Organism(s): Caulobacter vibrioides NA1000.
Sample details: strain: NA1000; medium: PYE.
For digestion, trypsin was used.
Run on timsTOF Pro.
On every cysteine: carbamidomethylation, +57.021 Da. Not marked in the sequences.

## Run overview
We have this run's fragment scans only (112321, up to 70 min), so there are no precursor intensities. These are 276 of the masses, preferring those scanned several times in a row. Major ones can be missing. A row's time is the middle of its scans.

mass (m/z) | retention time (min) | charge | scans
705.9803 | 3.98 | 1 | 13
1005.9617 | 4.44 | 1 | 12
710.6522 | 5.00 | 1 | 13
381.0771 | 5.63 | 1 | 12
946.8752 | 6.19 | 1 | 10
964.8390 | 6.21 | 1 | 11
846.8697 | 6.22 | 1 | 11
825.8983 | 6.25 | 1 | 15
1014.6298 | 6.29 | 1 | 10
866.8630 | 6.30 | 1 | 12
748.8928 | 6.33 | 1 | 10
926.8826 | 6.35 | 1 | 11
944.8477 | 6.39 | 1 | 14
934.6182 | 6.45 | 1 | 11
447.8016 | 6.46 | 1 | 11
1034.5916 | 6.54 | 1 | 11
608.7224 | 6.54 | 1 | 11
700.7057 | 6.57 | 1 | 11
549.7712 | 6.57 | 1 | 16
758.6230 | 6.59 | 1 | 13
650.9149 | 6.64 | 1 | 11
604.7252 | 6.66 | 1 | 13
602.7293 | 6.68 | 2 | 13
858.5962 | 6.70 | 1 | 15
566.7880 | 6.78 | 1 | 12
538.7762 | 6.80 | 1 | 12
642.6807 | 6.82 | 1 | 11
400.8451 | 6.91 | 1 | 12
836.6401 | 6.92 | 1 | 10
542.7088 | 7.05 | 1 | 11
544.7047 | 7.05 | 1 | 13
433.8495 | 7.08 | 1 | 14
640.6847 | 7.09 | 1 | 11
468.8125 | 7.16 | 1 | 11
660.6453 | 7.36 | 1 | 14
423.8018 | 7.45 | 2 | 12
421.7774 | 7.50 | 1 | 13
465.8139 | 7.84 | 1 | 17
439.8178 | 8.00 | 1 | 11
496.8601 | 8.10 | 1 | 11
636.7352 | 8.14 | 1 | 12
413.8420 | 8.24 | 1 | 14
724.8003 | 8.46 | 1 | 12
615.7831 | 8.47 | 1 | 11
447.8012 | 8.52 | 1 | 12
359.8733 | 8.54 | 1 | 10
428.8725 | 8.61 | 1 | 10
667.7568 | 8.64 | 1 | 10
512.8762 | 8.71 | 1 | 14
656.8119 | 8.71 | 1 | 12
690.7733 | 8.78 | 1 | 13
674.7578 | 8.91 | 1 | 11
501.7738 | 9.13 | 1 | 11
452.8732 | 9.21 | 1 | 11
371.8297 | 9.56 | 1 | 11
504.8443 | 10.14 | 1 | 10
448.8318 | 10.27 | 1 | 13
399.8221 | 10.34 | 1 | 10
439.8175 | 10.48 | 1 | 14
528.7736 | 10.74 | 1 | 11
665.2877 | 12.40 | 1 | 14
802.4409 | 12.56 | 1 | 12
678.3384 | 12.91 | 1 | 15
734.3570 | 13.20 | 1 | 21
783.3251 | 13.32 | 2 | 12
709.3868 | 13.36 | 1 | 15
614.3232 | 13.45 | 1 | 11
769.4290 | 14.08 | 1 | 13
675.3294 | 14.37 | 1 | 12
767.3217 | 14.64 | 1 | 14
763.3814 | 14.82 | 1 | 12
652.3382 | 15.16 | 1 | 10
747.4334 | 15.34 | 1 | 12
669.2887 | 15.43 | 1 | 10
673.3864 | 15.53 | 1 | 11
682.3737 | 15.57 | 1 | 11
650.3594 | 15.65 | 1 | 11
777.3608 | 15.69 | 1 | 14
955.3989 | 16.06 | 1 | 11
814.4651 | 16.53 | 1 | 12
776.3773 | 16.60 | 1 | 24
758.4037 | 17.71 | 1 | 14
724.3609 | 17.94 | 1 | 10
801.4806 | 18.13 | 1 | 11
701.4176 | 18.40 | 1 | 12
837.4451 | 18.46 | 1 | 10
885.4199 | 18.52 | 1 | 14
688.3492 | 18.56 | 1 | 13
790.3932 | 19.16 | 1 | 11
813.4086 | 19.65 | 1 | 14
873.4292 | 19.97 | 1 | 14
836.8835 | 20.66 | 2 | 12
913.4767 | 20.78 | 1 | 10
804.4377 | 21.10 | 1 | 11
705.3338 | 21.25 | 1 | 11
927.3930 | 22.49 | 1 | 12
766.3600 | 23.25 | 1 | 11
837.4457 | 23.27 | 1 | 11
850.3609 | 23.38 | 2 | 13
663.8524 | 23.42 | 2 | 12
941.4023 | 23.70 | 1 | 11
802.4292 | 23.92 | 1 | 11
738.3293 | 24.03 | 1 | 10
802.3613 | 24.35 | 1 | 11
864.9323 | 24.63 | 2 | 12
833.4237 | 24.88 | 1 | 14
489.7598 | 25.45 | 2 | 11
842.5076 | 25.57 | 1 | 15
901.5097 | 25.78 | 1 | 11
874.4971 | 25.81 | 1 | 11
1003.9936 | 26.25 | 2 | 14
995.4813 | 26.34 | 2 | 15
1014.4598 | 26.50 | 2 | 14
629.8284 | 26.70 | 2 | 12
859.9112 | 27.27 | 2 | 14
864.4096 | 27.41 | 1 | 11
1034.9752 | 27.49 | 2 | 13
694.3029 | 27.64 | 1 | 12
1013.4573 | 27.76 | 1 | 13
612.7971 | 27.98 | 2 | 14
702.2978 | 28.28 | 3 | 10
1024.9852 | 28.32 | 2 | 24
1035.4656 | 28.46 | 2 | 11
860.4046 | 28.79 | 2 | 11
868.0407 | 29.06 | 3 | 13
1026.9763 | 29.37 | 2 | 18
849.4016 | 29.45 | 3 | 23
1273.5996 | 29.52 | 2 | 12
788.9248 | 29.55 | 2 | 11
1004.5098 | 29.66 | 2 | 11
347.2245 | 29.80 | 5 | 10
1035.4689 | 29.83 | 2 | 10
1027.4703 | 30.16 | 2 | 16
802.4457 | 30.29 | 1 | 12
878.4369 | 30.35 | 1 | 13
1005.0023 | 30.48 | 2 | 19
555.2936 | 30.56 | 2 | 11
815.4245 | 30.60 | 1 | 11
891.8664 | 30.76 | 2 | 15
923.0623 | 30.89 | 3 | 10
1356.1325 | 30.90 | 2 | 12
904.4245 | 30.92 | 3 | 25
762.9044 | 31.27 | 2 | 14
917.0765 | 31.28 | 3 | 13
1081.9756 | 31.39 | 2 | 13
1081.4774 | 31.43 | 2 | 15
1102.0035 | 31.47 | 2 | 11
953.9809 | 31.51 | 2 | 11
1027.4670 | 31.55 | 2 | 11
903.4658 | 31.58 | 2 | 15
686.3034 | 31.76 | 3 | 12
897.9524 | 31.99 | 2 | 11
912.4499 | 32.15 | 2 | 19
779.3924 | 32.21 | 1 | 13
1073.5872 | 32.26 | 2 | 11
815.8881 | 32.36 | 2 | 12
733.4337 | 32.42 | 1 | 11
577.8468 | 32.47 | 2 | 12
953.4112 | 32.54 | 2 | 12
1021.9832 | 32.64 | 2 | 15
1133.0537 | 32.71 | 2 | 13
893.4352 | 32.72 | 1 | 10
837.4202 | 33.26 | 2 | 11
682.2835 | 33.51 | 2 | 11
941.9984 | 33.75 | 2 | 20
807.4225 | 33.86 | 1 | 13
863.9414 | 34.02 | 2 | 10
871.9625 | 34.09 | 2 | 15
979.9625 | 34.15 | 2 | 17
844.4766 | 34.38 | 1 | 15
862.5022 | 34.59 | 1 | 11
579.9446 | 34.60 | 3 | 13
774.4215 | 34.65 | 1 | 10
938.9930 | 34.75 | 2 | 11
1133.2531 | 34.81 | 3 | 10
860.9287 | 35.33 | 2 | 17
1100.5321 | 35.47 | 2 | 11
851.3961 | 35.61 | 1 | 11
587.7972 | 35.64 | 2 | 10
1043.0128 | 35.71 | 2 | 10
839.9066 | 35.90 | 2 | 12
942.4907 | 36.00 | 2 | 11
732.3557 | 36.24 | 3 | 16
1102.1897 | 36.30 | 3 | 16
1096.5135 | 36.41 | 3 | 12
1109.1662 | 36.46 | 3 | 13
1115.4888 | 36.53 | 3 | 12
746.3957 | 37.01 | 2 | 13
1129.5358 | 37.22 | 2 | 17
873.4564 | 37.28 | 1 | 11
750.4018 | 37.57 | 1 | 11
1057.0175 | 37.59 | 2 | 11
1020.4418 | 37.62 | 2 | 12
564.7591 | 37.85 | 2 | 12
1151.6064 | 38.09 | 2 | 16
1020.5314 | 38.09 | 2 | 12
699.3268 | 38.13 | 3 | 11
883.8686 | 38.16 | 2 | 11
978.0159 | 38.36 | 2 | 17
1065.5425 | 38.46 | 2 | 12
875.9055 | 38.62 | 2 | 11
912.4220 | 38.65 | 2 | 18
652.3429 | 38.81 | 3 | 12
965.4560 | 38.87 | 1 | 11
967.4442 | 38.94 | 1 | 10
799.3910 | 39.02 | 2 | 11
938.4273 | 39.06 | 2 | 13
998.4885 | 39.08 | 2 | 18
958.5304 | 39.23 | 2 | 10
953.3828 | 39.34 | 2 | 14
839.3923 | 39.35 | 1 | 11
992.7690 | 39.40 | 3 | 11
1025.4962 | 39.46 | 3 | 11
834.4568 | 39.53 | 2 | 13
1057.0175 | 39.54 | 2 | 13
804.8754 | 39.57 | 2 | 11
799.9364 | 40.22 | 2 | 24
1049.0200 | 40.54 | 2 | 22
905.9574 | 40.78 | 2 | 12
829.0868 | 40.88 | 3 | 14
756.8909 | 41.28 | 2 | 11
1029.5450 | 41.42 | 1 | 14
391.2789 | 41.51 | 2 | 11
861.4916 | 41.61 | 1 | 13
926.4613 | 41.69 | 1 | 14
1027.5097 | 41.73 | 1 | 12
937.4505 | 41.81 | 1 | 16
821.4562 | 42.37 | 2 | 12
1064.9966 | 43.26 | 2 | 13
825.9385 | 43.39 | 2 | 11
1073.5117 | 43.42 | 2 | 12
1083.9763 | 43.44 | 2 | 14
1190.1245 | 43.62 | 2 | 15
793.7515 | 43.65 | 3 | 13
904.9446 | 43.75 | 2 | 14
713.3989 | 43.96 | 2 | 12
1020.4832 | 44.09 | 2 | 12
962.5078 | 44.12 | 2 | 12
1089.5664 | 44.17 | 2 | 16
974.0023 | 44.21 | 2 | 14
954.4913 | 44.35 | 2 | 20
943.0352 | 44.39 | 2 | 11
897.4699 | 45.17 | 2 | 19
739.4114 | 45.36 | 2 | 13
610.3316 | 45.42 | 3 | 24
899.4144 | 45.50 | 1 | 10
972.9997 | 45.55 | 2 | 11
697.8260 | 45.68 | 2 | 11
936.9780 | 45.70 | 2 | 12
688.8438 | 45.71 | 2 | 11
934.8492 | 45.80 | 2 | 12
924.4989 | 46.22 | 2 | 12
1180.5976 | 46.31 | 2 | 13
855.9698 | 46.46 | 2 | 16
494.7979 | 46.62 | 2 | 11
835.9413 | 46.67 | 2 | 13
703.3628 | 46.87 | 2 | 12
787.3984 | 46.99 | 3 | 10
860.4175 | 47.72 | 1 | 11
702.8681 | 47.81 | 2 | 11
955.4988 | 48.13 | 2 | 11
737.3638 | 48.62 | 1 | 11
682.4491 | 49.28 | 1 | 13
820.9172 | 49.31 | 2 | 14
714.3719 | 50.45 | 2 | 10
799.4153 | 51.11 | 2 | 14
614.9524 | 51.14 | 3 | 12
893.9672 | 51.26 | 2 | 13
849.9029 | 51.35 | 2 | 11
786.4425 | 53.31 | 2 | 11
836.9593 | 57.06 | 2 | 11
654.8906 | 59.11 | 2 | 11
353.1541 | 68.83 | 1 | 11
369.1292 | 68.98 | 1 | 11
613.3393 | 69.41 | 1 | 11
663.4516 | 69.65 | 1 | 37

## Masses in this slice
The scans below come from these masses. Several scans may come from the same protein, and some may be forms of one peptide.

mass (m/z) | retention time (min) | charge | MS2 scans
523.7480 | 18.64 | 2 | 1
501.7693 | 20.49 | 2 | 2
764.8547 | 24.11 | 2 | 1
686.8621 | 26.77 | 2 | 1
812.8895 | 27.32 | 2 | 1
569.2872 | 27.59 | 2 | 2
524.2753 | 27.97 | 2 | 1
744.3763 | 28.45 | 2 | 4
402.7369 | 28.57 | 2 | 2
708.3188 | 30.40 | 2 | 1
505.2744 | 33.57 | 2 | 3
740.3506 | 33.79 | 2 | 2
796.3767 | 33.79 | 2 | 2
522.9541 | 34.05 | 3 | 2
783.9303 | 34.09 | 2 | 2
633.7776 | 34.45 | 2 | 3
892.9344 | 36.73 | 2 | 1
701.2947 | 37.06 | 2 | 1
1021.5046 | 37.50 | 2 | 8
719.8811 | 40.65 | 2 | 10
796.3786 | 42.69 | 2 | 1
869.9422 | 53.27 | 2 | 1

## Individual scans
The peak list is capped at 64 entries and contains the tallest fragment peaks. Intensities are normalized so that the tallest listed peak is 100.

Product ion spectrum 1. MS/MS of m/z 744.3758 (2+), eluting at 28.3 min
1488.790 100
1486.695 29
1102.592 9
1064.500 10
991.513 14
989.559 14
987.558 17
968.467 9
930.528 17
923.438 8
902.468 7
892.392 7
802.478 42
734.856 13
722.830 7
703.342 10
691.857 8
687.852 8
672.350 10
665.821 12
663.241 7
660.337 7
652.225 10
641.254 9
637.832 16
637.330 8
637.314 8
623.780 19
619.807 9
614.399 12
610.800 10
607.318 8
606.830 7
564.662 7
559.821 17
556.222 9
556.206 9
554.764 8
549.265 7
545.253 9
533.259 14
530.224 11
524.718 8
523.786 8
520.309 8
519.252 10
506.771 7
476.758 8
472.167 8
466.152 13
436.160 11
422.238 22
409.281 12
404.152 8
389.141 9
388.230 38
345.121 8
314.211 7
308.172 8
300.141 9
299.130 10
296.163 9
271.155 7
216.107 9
Interpreted peaks:
802.478,y(7)
388.230,y(3)
987.558,y(9)
930.528,y(8)
614.399,y(5)
1102.592,y(10)
637.330,y(12)^2+
Suggested sequence: DVNGDGQTSLINVR, 0.99
From: TonB-dependent receptor (CCNA_03248, A0A0H3CB68)

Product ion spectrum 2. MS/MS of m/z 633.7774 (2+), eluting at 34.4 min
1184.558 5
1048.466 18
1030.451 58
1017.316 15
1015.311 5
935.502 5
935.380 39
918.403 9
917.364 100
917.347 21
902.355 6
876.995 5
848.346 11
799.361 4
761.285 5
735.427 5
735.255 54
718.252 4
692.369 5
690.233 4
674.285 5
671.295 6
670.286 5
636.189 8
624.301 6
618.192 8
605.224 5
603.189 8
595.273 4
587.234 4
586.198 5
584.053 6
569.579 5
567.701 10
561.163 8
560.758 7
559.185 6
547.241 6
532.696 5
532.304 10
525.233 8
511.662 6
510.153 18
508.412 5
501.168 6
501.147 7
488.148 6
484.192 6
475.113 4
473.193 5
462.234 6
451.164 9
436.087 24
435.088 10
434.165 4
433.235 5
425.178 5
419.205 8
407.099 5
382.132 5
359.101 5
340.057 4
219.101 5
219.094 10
Interpreted peaks:
917.364,b(9)-H2O
1030.451,b(10)-H2O
735.255,b(7)
935.380,b(9)
1048.466,b(10)
848.346,b(8)
532.304,y(5)
219.094,y(2)
618.192,b(6)-H2O
561.163,b(5)-H2O
636.189,b(6)
359.101,b(3)-H2O
Suggested sequence: DM(+15.99)NSDGVISLAE, 0.60
From: TonB-dependent receptor (CCNA_03248, A0A0H3CB68), if the peptide is right

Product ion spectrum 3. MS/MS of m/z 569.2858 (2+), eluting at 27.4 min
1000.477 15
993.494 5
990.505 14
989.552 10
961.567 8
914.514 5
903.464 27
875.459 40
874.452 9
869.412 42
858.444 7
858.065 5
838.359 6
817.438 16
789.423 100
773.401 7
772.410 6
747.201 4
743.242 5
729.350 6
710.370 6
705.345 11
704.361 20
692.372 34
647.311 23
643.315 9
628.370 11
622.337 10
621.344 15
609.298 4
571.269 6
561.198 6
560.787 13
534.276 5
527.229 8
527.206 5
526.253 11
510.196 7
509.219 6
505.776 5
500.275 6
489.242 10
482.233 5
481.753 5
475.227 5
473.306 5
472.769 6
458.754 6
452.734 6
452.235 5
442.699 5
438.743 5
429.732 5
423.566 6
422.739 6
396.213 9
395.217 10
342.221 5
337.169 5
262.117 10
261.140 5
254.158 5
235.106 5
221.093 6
Interpreted peaks:
789.423,y(7)
692.372,y(6)
903.464,y(8)
621.344,y(5)
990.505,y(9)
395.217,y(7)^2+
643.315,int PANFNV
452.734,y(8)^2+ 13C
772.410,y(7)-NH3
452.235,y(8)^2+
475.227,int NFNV
235.106,b(2)
Suggested sequence: FSNPANFNVK, 0.99
From: TonB-dependent receptor (CCNA_03248, A0A0H3CB68)

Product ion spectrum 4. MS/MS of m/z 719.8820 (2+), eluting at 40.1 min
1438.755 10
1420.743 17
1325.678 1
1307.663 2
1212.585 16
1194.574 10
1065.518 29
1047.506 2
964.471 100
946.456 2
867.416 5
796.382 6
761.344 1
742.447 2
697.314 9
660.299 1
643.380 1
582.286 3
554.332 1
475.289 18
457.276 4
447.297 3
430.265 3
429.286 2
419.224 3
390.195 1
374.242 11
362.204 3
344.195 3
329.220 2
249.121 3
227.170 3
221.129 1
Interpreted peaks:
964.471,y(9)
1065.518,y(10)
475.289,b(4)
1212.585,y(11)
374.242,b(3)
1194.574,y(11)-H2O
1438.755,precursor
697.314,y(6)
796.382,y(7)
867.416,y(8)
457.276,b(4)-H2O
362.204,int LFT
447.297,a(4)
249.121,int FT
582.286,y(5)
419.224,y(4)
344.195,int LFT-H2O
946.456,y(9)-H2O
1047.506,y(10)-H2O
1307.663,y(12)-H2O
742.447,b(7)
554.332,b(5)-H2O
1325.678,y(12)
643.380,b(6)
660.299,int PAVDYN
221.129,int FT-CO
Suggested sequence: LLFTPAVDYNTGK, 0.99
From: TonB-dependent receptor (CCNA_03248, A0A0H3CB68)

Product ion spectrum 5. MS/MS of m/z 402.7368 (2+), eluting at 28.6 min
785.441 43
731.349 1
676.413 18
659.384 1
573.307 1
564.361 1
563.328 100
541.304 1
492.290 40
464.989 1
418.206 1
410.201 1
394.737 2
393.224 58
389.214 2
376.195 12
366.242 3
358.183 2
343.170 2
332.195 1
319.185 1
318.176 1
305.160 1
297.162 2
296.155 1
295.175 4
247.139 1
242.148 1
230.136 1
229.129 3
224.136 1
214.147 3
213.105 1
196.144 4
Interpreted peaks:
563.328,y(5)
393.224,y(3)
492.290,y(4)
676.413,y(6)
376.195,y(3)-NH3
295.175,b(3)-H2O
229.129,y(2)-NH3
389.214,int AVFA
242.148,b(2)
224.136,b(2)-H2O
659.384,y(6)-NH3
Suggested sequence: QLAVFAR, 0.99
From: TonB-dependent receptor (CCNA_03248, A0A0H3CB68)

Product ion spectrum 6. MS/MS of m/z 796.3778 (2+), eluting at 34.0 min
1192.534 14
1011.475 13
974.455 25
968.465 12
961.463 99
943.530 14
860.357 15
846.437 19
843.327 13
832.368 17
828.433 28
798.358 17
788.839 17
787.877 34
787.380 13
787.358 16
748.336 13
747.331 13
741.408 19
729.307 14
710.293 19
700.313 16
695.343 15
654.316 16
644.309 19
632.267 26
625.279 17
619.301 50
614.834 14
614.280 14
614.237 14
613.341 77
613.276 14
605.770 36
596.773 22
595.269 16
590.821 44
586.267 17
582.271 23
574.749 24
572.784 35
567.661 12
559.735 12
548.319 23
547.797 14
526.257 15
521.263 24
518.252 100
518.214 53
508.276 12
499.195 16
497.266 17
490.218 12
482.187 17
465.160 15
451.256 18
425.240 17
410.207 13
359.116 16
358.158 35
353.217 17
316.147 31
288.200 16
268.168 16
Interpreted peaks:
518.252,y(4)
961.463,y(8)
518.214,b(5)
619.301,y(5)
572.784,y(10)-NH3^2+
787.877,precursor-NH3^2+
316.147,b(3)
828.433,y(7)-H2O
846.437,y(7)
832.368,a(8)
288.200,y(2)
695.343,y(12)^2+
860.357,b(8)
613.276,b(6)-H2O
787.380,precursor-H2O^2+
843.327,b(8)-NH3
Suggested sequence: SDIDSLDNITN(+0.98)DLR, 0.95
From: TonB-dependent receptor (CCNA_03248, A0A0H3CB68)

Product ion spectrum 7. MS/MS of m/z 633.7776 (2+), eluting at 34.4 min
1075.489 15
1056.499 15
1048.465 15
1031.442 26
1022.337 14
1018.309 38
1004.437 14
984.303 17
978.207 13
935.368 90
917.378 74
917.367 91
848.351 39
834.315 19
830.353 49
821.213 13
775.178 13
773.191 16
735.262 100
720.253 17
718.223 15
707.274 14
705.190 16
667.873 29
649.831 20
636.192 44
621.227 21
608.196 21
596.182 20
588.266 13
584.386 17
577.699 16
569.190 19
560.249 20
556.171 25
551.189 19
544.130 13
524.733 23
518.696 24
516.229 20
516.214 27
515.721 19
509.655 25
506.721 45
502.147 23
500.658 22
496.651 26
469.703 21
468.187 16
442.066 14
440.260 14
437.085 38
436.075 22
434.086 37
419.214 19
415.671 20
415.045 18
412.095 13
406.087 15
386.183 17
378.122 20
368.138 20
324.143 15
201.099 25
Interpreted peaks:
735.262,b(7)
917.367,b(9)-H2O
935.368,b(9)
636.192,b(6)
848.351,b(8)
1031.442,b(10)-NH3
608.196,a(6)
419.214,y(4)
1048.465,b(10)
Suggested sequence: DM(+15.99)NSDGVISLAE, 0.70
From: TonB-dependent receptor (CCNA_03248, A0A0H3CB68), if the peptide is right

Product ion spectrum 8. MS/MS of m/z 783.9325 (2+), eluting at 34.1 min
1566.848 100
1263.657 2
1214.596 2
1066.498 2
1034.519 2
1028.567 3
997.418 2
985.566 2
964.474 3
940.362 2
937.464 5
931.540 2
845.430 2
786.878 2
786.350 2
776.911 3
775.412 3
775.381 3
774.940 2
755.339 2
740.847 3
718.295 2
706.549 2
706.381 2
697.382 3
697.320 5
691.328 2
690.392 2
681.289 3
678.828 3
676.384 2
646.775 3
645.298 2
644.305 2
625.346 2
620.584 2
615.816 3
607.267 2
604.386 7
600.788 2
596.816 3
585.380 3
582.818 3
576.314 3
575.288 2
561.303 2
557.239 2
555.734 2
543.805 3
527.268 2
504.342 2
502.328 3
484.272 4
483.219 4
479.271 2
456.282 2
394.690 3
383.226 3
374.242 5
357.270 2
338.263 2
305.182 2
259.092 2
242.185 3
Interpreted peaks:
1566.848,precursor
697.320,y(6)
585.380,b(5)-H2O
775.412,precursor-NH3^2+
242.185,b(2)
964.474,y(9)
774.940,precursor-H2O^2+
305.182,y(3)
985.566,b(9)
Suggested sequence: KLLFTPAVDYNTGK, 0.40
From: TonB-dependent receptor (CCNA_03248, A0A0H3CB68), if the peptide is right

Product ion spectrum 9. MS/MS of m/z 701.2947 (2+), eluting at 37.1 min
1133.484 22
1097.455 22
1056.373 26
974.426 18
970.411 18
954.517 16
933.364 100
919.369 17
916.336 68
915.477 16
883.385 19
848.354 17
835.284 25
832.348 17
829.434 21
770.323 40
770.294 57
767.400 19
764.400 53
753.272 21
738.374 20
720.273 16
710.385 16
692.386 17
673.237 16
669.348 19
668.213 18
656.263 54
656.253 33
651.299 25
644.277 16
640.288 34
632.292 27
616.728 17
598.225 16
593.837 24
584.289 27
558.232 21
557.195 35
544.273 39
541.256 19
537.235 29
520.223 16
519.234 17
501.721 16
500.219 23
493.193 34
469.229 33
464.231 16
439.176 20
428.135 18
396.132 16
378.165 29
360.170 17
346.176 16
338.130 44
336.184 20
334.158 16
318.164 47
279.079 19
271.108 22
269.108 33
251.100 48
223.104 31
Interpreted peaks:
933.364,b(7)
916.336,b(7)-NH3
770.294,b(6)
251.100,y(2)-H2O
338.130,y(3)-H2O
493.193,b(4)
656.253,b(5)
469.229,y(4)
269.108,y(2)
378.165,b(3)
632.292,y(5)
1133.484,b(9)
753.272,b(6)-NH3
Suggested sequence: VDYDYNYLSYS, 0.99
From: TonB-dependent receptor (CCNA_03248, A0A0H3CB68)

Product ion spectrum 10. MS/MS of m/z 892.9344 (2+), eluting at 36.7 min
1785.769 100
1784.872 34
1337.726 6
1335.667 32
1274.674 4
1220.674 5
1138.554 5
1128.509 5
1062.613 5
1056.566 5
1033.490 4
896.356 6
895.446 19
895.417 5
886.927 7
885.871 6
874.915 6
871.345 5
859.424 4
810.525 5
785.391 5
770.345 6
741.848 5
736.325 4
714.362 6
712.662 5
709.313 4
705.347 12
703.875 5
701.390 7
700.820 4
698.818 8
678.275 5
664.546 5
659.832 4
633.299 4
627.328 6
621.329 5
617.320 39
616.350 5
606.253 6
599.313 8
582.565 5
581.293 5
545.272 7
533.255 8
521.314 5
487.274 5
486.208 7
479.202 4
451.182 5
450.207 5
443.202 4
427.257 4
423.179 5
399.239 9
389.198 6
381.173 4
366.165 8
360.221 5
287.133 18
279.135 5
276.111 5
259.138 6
Interpreted peaks:
1335.667,y(12)
287.133,b(3)
259.138,a(3)
785.391,y(14)^2+
360.221,y(3)
450.207,b(4)
621.329,y(5)
659.832,y(12)-NH3^2+
Suggested sequence: TNAYPTFSNPANFNVK, 0.50
From: TonB-dependent receptor (CCNA_03248, A0A0H3CB68), if the peptide is right

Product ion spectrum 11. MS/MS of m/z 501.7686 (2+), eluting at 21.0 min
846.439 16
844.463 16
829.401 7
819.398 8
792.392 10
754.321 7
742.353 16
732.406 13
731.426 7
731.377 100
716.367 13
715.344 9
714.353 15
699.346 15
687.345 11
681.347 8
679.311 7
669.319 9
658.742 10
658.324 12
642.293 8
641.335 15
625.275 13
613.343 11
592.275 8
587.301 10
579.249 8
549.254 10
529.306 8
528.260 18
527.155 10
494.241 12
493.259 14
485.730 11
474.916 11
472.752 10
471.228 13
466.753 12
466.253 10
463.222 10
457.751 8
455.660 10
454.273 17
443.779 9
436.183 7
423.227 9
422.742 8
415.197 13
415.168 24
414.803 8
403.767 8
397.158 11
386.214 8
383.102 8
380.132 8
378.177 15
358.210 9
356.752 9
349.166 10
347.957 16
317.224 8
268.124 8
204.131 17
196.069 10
Interpreted peaks:
731.377,y(6)
415.168,int NYH
454.273,y(4)
204.131,y(2)
844.463,y(7)
714.353,y(6)-NH3
493.259,precursor-NH3^2+
466.753,y(8)^2+ 13C
466.253,y(8)^2+
549.254,b(5)
422.742,y(7)^2+
317.224,y(3)
Suggested sequence: ASINYHIGK, 0.50; alternatively ASLNYHIGK, 0.50
Mass alone cannot separate the I and L versions.
From: TonB-dependent receptor (CCNA_03248, A0A0H3CB68)

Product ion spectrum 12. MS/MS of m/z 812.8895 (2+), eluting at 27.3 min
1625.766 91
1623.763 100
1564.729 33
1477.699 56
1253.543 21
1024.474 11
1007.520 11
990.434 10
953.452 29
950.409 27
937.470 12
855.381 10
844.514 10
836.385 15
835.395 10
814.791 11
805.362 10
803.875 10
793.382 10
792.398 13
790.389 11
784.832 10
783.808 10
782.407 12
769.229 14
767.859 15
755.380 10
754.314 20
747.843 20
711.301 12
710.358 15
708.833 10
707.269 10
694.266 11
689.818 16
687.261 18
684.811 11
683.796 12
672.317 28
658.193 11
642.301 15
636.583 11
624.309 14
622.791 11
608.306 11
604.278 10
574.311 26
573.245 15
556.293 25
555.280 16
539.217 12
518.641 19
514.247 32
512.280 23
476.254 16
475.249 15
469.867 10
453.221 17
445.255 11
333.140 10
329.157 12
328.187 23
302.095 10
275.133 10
Interpreted peaks:
1477.699,b(14)
514.247,b(5)
953.452,y(8)
672.317,b(7)
950.409,b(9)
574.311,y(5)
328.187,b(3)
747.843,y(14)-NH3^2+
475.249,y(4)
1024.474,y(9)
790.389,y(7)
302.095,int DAD
835.395,b(8)
803.875,precursor-H2O^2+
Suggested sequence: LVDADSAYDTVKQAE, 0.99
From: TonB-dependent receptor (CCNA_03248, A0A0H3CB68)

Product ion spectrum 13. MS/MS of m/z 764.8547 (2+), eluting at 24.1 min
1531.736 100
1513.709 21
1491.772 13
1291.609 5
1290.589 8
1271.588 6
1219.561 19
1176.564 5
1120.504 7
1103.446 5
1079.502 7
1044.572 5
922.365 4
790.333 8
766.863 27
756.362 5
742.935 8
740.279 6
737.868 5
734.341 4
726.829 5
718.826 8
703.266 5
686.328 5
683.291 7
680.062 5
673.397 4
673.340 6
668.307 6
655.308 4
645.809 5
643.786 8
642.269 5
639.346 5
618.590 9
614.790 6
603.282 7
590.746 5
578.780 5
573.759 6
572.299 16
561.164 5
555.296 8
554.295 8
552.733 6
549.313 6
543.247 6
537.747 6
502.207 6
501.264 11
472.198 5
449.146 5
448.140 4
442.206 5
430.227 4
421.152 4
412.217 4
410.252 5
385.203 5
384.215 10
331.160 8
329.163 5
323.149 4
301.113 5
Interpreted peaks:
1219.561,b(13)
572.299,b(7)
501.264,b(6)
1290.589,b(14)
554.295,b(7)-H2O
331.160,b(4)
1120.504,b(12)
673.340,b(8)
1103.446,b(12)-NH3
412.217,b(5)-H2O
430.227,b(5)
Suggested sequence: TATGVAATQDGM(+15.99)VAYG, 0.99
From: TonB-dependent receptor (CCNA_03248, A0A0H3CB68)

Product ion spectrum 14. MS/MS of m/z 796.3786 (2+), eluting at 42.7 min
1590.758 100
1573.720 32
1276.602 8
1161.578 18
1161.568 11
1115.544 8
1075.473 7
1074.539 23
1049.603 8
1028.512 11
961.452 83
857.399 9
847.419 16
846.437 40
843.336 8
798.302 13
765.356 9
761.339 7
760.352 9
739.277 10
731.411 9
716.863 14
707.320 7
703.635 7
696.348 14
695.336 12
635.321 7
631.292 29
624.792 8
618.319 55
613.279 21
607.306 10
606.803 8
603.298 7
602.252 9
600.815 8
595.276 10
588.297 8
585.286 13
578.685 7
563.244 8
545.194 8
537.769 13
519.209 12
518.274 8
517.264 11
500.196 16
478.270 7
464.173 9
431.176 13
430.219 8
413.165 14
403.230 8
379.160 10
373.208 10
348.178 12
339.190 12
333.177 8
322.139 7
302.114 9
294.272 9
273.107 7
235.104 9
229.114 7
Same precursor as scan 6, but 9 min later. A modification may sit on another residue here, which would move the fragments between the two sites. Recurring here: that scan's y(7), y(8) and y(12)^2+.
Interpreted peaks:
961.452,y(8)
618.319,y(5)
846.437,y(7)
631.292,b(6)
1074.539,y(9)
613.279,b(6)-H2O
1161.578,y(10)
500.196,b(5)-H2O
413.165,b(4)-H2O
431.176,b(4)
537.769,y(9)^2+
695.336,y(12)^2+
517.264,y(4)
731.411,y(6)
1276.602,y(11)
403.230,y(3)
843.336,b(8)-H2O
603.298,a(6)
1075.473,b(10)
Suggested sequence: SDIDSLDN(+0.98)ITNDLR, 0.98
From: TonB-dependent receptor (CCNA_03248, A0A0H3CB68)

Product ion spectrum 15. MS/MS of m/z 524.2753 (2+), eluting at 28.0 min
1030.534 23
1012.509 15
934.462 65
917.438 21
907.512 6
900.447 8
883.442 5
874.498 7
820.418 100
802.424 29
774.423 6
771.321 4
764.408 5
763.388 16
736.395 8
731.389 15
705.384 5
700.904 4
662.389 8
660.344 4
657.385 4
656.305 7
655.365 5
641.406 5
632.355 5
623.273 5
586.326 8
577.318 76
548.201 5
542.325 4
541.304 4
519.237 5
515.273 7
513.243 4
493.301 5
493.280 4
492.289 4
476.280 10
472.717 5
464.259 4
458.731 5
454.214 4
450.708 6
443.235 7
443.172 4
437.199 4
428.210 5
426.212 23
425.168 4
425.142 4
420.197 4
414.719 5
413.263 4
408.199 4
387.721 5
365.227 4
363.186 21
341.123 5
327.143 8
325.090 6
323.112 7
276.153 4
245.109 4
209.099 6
Interpreted peaks:
820.418,y(7)
577.318,y(5)
934.462,y(8)
917.438,y(8)-NH3
363.186,y(3)
763.388,y(6)
515.273,precursor-H2O^2+
458.731,y(8)-H2O^2+
276.153,y(2)
Suggested sequence: LNGWTISEK, 0.99
From: TonB-dependent receptor (CCNA_03248, A0A0H3CB68)

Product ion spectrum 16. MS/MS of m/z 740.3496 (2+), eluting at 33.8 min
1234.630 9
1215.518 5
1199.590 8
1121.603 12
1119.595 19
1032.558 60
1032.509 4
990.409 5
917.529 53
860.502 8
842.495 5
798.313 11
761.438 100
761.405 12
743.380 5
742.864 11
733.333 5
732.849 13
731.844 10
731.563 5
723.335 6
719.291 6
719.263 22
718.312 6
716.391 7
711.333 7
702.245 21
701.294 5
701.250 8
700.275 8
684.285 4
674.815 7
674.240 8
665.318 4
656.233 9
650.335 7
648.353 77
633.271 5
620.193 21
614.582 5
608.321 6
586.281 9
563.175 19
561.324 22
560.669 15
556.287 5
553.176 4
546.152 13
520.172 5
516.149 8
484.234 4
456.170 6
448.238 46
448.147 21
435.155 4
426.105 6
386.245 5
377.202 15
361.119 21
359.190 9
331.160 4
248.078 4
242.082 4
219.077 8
Interpreted peaks:
761.438,y(7)
648.353,y(6)
1032.558,y(10)
917.529,y(9)
448.238,y(4)
719.263,b(7)
561.324,y(5)
361.119,b(3)
448.147,b(4)
620.193,b(6)
702.245,b(7)-NH3
1119.595,y(11)
563.175,b(5)
377.202,y(3)
546.152,b(5)-NH3
731.844,precursor-NH3^2+
359.190,y(3)-H2O
860.502,y(8)
219.077,a(2)
701.250,b(7)-H2O
608.321,y(12)-H2O^2+
842.495,y(8)-H2O
1215.518,b(12)-NH3
Suggested sequence: DMNSDGVISLAETK, 0.99
From: TonB-dependent receptor (CCNA_03248, A0A0H3CB68)

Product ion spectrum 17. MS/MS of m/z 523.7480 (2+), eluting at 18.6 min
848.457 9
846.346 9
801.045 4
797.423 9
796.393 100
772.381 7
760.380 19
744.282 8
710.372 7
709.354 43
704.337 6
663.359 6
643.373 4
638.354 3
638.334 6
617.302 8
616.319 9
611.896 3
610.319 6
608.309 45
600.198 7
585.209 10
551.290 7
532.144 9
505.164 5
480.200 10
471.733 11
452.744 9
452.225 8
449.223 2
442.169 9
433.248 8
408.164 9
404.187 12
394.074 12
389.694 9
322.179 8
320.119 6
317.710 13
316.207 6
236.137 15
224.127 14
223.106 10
Interpreted peaks:
796.393,y(7)
608.309,y(5)
709.354,y(6)
223.106,a(2)
389.694,y(7)-H2O^2+
452.225,y(3)
551.290,y(4)
320.119,b(3)-H2O
Suggested sequence: SYSTGVNYR, 0.99
From: TonB-dependent receptor (CCNA_03248, A0A0H3CB68)

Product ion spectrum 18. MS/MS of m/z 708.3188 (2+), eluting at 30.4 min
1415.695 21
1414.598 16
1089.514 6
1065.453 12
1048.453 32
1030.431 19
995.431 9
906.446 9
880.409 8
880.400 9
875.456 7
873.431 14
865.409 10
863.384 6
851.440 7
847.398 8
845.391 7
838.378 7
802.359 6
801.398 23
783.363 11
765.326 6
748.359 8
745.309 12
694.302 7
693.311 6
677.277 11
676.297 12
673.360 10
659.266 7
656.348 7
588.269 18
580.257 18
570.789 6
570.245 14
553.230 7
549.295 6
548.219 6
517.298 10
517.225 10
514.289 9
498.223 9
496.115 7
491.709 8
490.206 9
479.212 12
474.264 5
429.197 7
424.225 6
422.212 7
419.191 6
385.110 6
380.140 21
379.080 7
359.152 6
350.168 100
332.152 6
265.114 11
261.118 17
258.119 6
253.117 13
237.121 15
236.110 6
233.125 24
Interpreted peaks:
350.168,y(3)
1048.453,b(10)-H2O
380.140,b(3)
580.257,b(5)
237.121,a(2)
253.117,y(2)
479.212,b(4)
676.297,b(6)-H2O
677.277,b(6)-NH3
265.114,b(2)
995.431,b(9)
880.409,b(8)
694.302,b(6)
863.384,b(8)-NH3
Suggested sequence: TYDVTNSVDAPYA, 0.99
From: TonB-dependent receptor (CCNA_03248, A0A0H3CB68)

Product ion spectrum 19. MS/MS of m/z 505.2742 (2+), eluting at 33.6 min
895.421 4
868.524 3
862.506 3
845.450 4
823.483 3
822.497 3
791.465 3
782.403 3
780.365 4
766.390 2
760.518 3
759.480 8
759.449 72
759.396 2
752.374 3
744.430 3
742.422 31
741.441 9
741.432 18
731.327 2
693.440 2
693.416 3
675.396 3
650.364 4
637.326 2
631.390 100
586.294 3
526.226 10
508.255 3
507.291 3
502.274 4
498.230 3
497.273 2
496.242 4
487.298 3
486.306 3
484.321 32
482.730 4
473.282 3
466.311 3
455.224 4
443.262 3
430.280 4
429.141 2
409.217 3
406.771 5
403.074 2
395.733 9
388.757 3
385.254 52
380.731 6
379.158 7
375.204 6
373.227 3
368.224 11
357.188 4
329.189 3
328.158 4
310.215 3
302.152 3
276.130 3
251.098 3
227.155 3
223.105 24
Interpreted peaks:
631.390,y(5)
759.449,y(6)
385.254,y(3)
484.321,y(4)
742.422,y(6)-NH3
223.105,a(2)
368.224,y(3)-NH3
526.226,b(4)
379.158,b(3)
498.230,a(4)
466.311,y(4)-H2O
251.098,b(2)
Suggested sequence: SYQFVPIR, 0.98
From: TonB-dependent receptor (CCNA_03248, A0A0H3CB68)

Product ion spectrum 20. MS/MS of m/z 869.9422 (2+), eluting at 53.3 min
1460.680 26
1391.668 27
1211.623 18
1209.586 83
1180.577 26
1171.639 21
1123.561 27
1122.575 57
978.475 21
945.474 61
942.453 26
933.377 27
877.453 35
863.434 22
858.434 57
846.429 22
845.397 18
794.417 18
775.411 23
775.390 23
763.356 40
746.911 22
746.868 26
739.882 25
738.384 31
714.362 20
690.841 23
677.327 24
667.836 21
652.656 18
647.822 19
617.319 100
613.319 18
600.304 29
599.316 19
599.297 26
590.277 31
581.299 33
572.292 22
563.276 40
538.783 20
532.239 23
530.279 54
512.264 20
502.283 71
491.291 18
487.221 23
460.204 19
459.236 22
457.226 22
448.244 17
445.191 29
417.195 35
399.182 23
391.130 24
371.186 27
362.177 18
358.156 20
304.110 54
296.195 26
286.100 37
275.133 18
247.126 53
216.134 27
Interpreted peaks:
617.319,b(6)
1209.586,y(11)
502.283,a(5)
1122.575,y(10)
304.110,b(3)
530.279,b(5)
247.126,y(2)
286.100,b(3)-H2O
417.195,b(4)
1391.668,b(13)
599.297,b(6)-H2O
399.182,b(4)-H2O
978.475,b(9)
512.264,b(5)-H2O
714.362,b(7)
Suggested sequence: TDSLLSPYTSNIVTLD, 0.90
From: TonB-dependent receptor (CCNA_03248, A0A0H3CB68)

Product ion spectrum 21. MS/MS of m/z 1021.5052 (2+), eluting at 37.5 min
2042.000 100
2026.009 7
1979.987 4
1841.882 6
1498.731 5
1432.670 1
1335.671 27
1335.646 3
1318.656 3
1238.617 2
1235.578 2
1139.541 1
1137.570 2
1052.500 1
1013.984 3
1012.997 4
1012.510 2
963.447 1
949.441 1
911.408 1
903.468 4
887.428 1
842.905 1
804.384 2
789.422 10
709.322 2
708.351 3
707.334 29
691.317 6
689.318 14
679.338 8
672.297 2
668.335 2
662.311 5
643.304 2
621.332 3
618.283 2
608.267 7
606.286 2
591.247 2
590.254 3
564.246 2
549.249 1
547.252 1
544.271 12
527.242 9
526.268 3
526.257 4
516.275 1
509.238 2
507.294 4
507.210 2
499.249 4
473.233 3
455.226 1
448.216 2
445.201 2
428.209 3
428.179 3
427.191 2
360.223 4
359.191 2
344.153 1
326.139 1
Against scan 3, the neutral mass is about 904.44 Da heavier. The peaks in common include that scan's y(5), y(7) and y(8). Shifted by that mass: that scan's b(2) to 1139.541 (b(11) here).
Interpreted peaks:
2042.000,precursor
707.334,b(7)
1335.671,y(12)
689.318,b(7)-H2O
544.271,b(6)
789.422,y(7)
527.242,b(6)-NH3
679.338,a(7)
1841.882,y(17)
1498.731,y(13)
360.223,y(3)
1012.997,precursor-NH3^2+
507.294,y(4)
526.257,b(6)-H2O
903.468,y(8)
621.332,y(5)
473.233,b(5)
1318.656,y(12)-NH3
359.191,b(4)
1238.617,y(11)
1137.570,y(10)
1235.578,b(12)-H2O
509.238,int YPTF
668.335,y(12)^2+
1012.510,precursor-H2O^2+
804.384,b(8)
1052.500,b(10)
547.252,int PTFSN
455.226,b(5)-H2O
887.428,b(9)-H2O
1139.541,b(11)
516.275,a(6)
963.447,y(18)-NH3^2+
344.153,int GTNA
Suggested sequence: VTGTNAYPTFSNPANFNVK, 0.99
From: TonB-dependent receptor (CCNA_03248, A0A0H3CB68)

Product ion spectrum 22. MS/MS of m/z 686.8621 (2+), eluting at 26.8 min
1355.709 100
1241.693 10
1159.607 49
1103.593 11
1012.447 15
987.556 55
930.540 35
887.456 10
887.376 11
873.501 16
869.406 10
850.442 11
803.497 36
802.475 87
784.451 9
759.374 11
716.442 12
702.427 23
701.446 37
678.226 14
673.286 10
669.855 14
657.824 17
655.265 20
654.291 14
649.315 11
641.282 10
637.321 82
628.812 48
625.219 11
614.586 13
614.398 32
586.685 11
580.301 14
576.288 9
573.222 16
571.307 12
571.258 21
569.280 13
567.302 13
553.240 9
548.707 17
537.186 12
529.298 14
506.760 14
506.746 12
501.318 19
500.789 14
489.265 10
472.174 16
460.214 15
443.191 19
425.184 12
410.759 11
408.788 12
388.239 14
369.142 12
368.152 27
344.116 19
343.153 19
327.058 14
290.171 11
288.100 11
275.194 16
Compared with scan 1, the neutral mass is about 115.03 Da lighter. The peaks in common include scan 1's y(5), y(7), y(8), y(9) and y(12)^2+.
Interpreted peaks:
802.475,y(7)
637.321,y(12)^2+
987.556,y(9)
1159.607,y(11)
628.812,y(12)-NH3^2+
930.540,y(8)
614.398,y(5)
368.152,b(4)-H2O
571.258,b(6)
655.265,b(7)-NH3
501.318,y(4)
443.191,b(5)
580.301,y(11)^2+
654.291,b(7)-H2O
369.142,b(4)-NH3
425.184,b(5)-H2O
571.307,y(11)-H2O^2+
553.240,b(6)-H2O
Suggested sequence: VNGDGQTSLINVR, 0.99
From: TonB-dependent receptor (CCNA_03248, A0A0H3CB68)

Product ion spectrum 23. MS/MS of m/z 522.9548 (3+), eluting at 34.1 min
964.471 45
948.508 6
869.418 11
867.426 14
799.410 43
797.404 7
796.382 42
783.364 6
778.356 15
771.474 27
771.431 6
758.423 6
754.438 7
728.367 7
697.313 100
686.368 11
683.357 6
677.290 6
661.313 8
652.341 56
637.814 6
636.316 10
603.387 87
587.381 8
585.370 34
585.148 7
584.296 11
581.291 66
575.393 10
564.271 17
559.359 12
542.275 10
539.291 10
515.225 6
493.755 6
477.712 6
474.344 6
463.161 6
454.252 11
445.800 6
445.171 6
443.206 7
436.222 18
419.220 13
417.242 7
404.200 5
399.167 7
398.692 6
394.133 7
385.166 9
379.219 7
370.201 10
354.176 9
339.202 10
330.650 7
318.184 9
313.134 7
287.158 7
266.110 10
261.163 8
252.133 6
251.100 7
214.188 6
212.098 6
Relative to scan 4, this peptide measures about 128.09 Da heavier. Recurring here: that scan's y(4), y(6), y(7), y(8) and y(9). Shifted by that mass: that scan's b(4) to 603.387 (b(5) here), b(6) to 771.474 (b(7) here).
Interpreted peaks:
697.313,y(6)
603.387,b(5)
964.471,y(9)
796.382,y(7)
585.370,b(5)-H2O
771.474,b(7)
564.271,y(5)-H2O
867.426,y(8)
419.220,y(4)
575.393,a(5)
754.438,b(7)-NH3
214.188,a(2)
398.692,y(7)^2+
Suggested sequence: KLLFTPAVDYNTGK, 0.90
From: TonB-dependent receptor (CCNA_03248, A0A0H3CB68)

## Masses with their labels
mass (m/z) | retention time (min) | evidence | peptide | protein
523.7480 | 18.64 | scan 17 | SYSTGVNYR | TonB-dependent receptor (A0A0H3CB68)
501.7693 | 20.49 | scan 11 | ASINYHIGK (I or L uncertain) | TonB-dependent receptor (A0A0H3CB68)
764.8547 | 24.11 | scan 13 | TATGVAATQDGM(+15.99)VAYG | TonB-dependent receptor (A0A0H3CB68)
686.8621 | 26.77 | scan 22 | VNGDGQTSLINVR | TonB-dependent receptor (A0A0H3CB68)
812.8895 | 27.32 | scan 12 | LVDADSAYDTVKQAE | TonB-dependent receptor (A0A0H3CB68)
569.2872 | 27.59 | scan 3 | FSNPANFNVK | TonB-dependent receptor (A0A0H3CB68)
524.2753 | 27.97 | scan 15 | LNGWTISEK | TonB-dependent receptor (A0A0H3CB68)
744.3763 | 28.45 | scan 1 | DVNGDGQTSLINVR | TonB-dependent receptor (A0A0H3CB68)
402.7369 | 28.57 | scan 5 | QLAVFAR | TonB-dependent receptor (A0A0H3CB68)
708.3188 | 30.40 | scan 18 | TYDVTNSVDAPYA | TonB-dependent receptor (A0A0H3CB68)
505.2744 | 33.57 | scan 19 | SYQFVPIR | TonB-dependent receptor (A0A0H3CB68)
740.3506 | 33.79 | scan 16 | DMNSDGVISLAETK | TonB-dependent receptor (A0A0H3CB68)
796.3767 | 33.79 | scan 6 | SDIDSLDNITN(+0.98)DLR | TonB-dependent receptor (A0A0H3CB68)
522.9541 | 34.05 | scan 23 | KLLFTPAVDYNTGK | TonB-dependent receptor (A0A0H3CB68)
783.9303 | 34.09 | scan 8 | KLLFTPAVDYNTGK (only a guess) | TonB-dependent receptor (A0A0H3CB68), if the peptide is right
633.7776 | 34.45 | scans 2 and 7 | DM(+15.99)NSDGVISLAE (uncertain) | TonB-dependent receptor (A0A0H3CB68), if the peptide is right
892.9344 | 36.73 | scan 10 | TNAYPTFSNPANFNVK (uncertain) | TonB-dependent receptor (A0A0H3CB68), if the peptide is right
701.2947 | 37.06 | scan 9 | VDYDYNYLSYS | TonB-dependent receptor (A0A0H3CB68)
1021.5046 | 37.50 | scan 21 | VTGTNAYPTFSNPANFNVK | TonB-dependent receptor (A0A0H3CB68)
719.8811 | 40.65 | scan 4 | LLFTPAVDYNTGK | TonB-dependent receptor (A0A0H3CB68)
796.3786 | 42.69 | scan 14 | SDIDSLDN(+0.98)ITNDLR | TonB-dependent receptor (A0A0H3CB68)
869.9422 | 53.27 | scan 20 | TDSLLSPYTSNIVTLD | TonB-dependent receptor (A0A0H3CB68)

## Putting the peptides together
- Scans 1, 3, 4, 5, 6, 9, 11, 12, 13, 14, 15, 16, 17, 18, 19, 20, 21, 22 and 23: 18 peptides of TonB-dependent receptor (CCNA_03248, A0A0H3CB68). These scans cover residues 265-307, 336-344, 411-424, 461-490, 499-519, 553-566, 578-594, 598-604 and 615-643 of its 837 residues. Scans 2, 7, 8 and 10 may belong here too.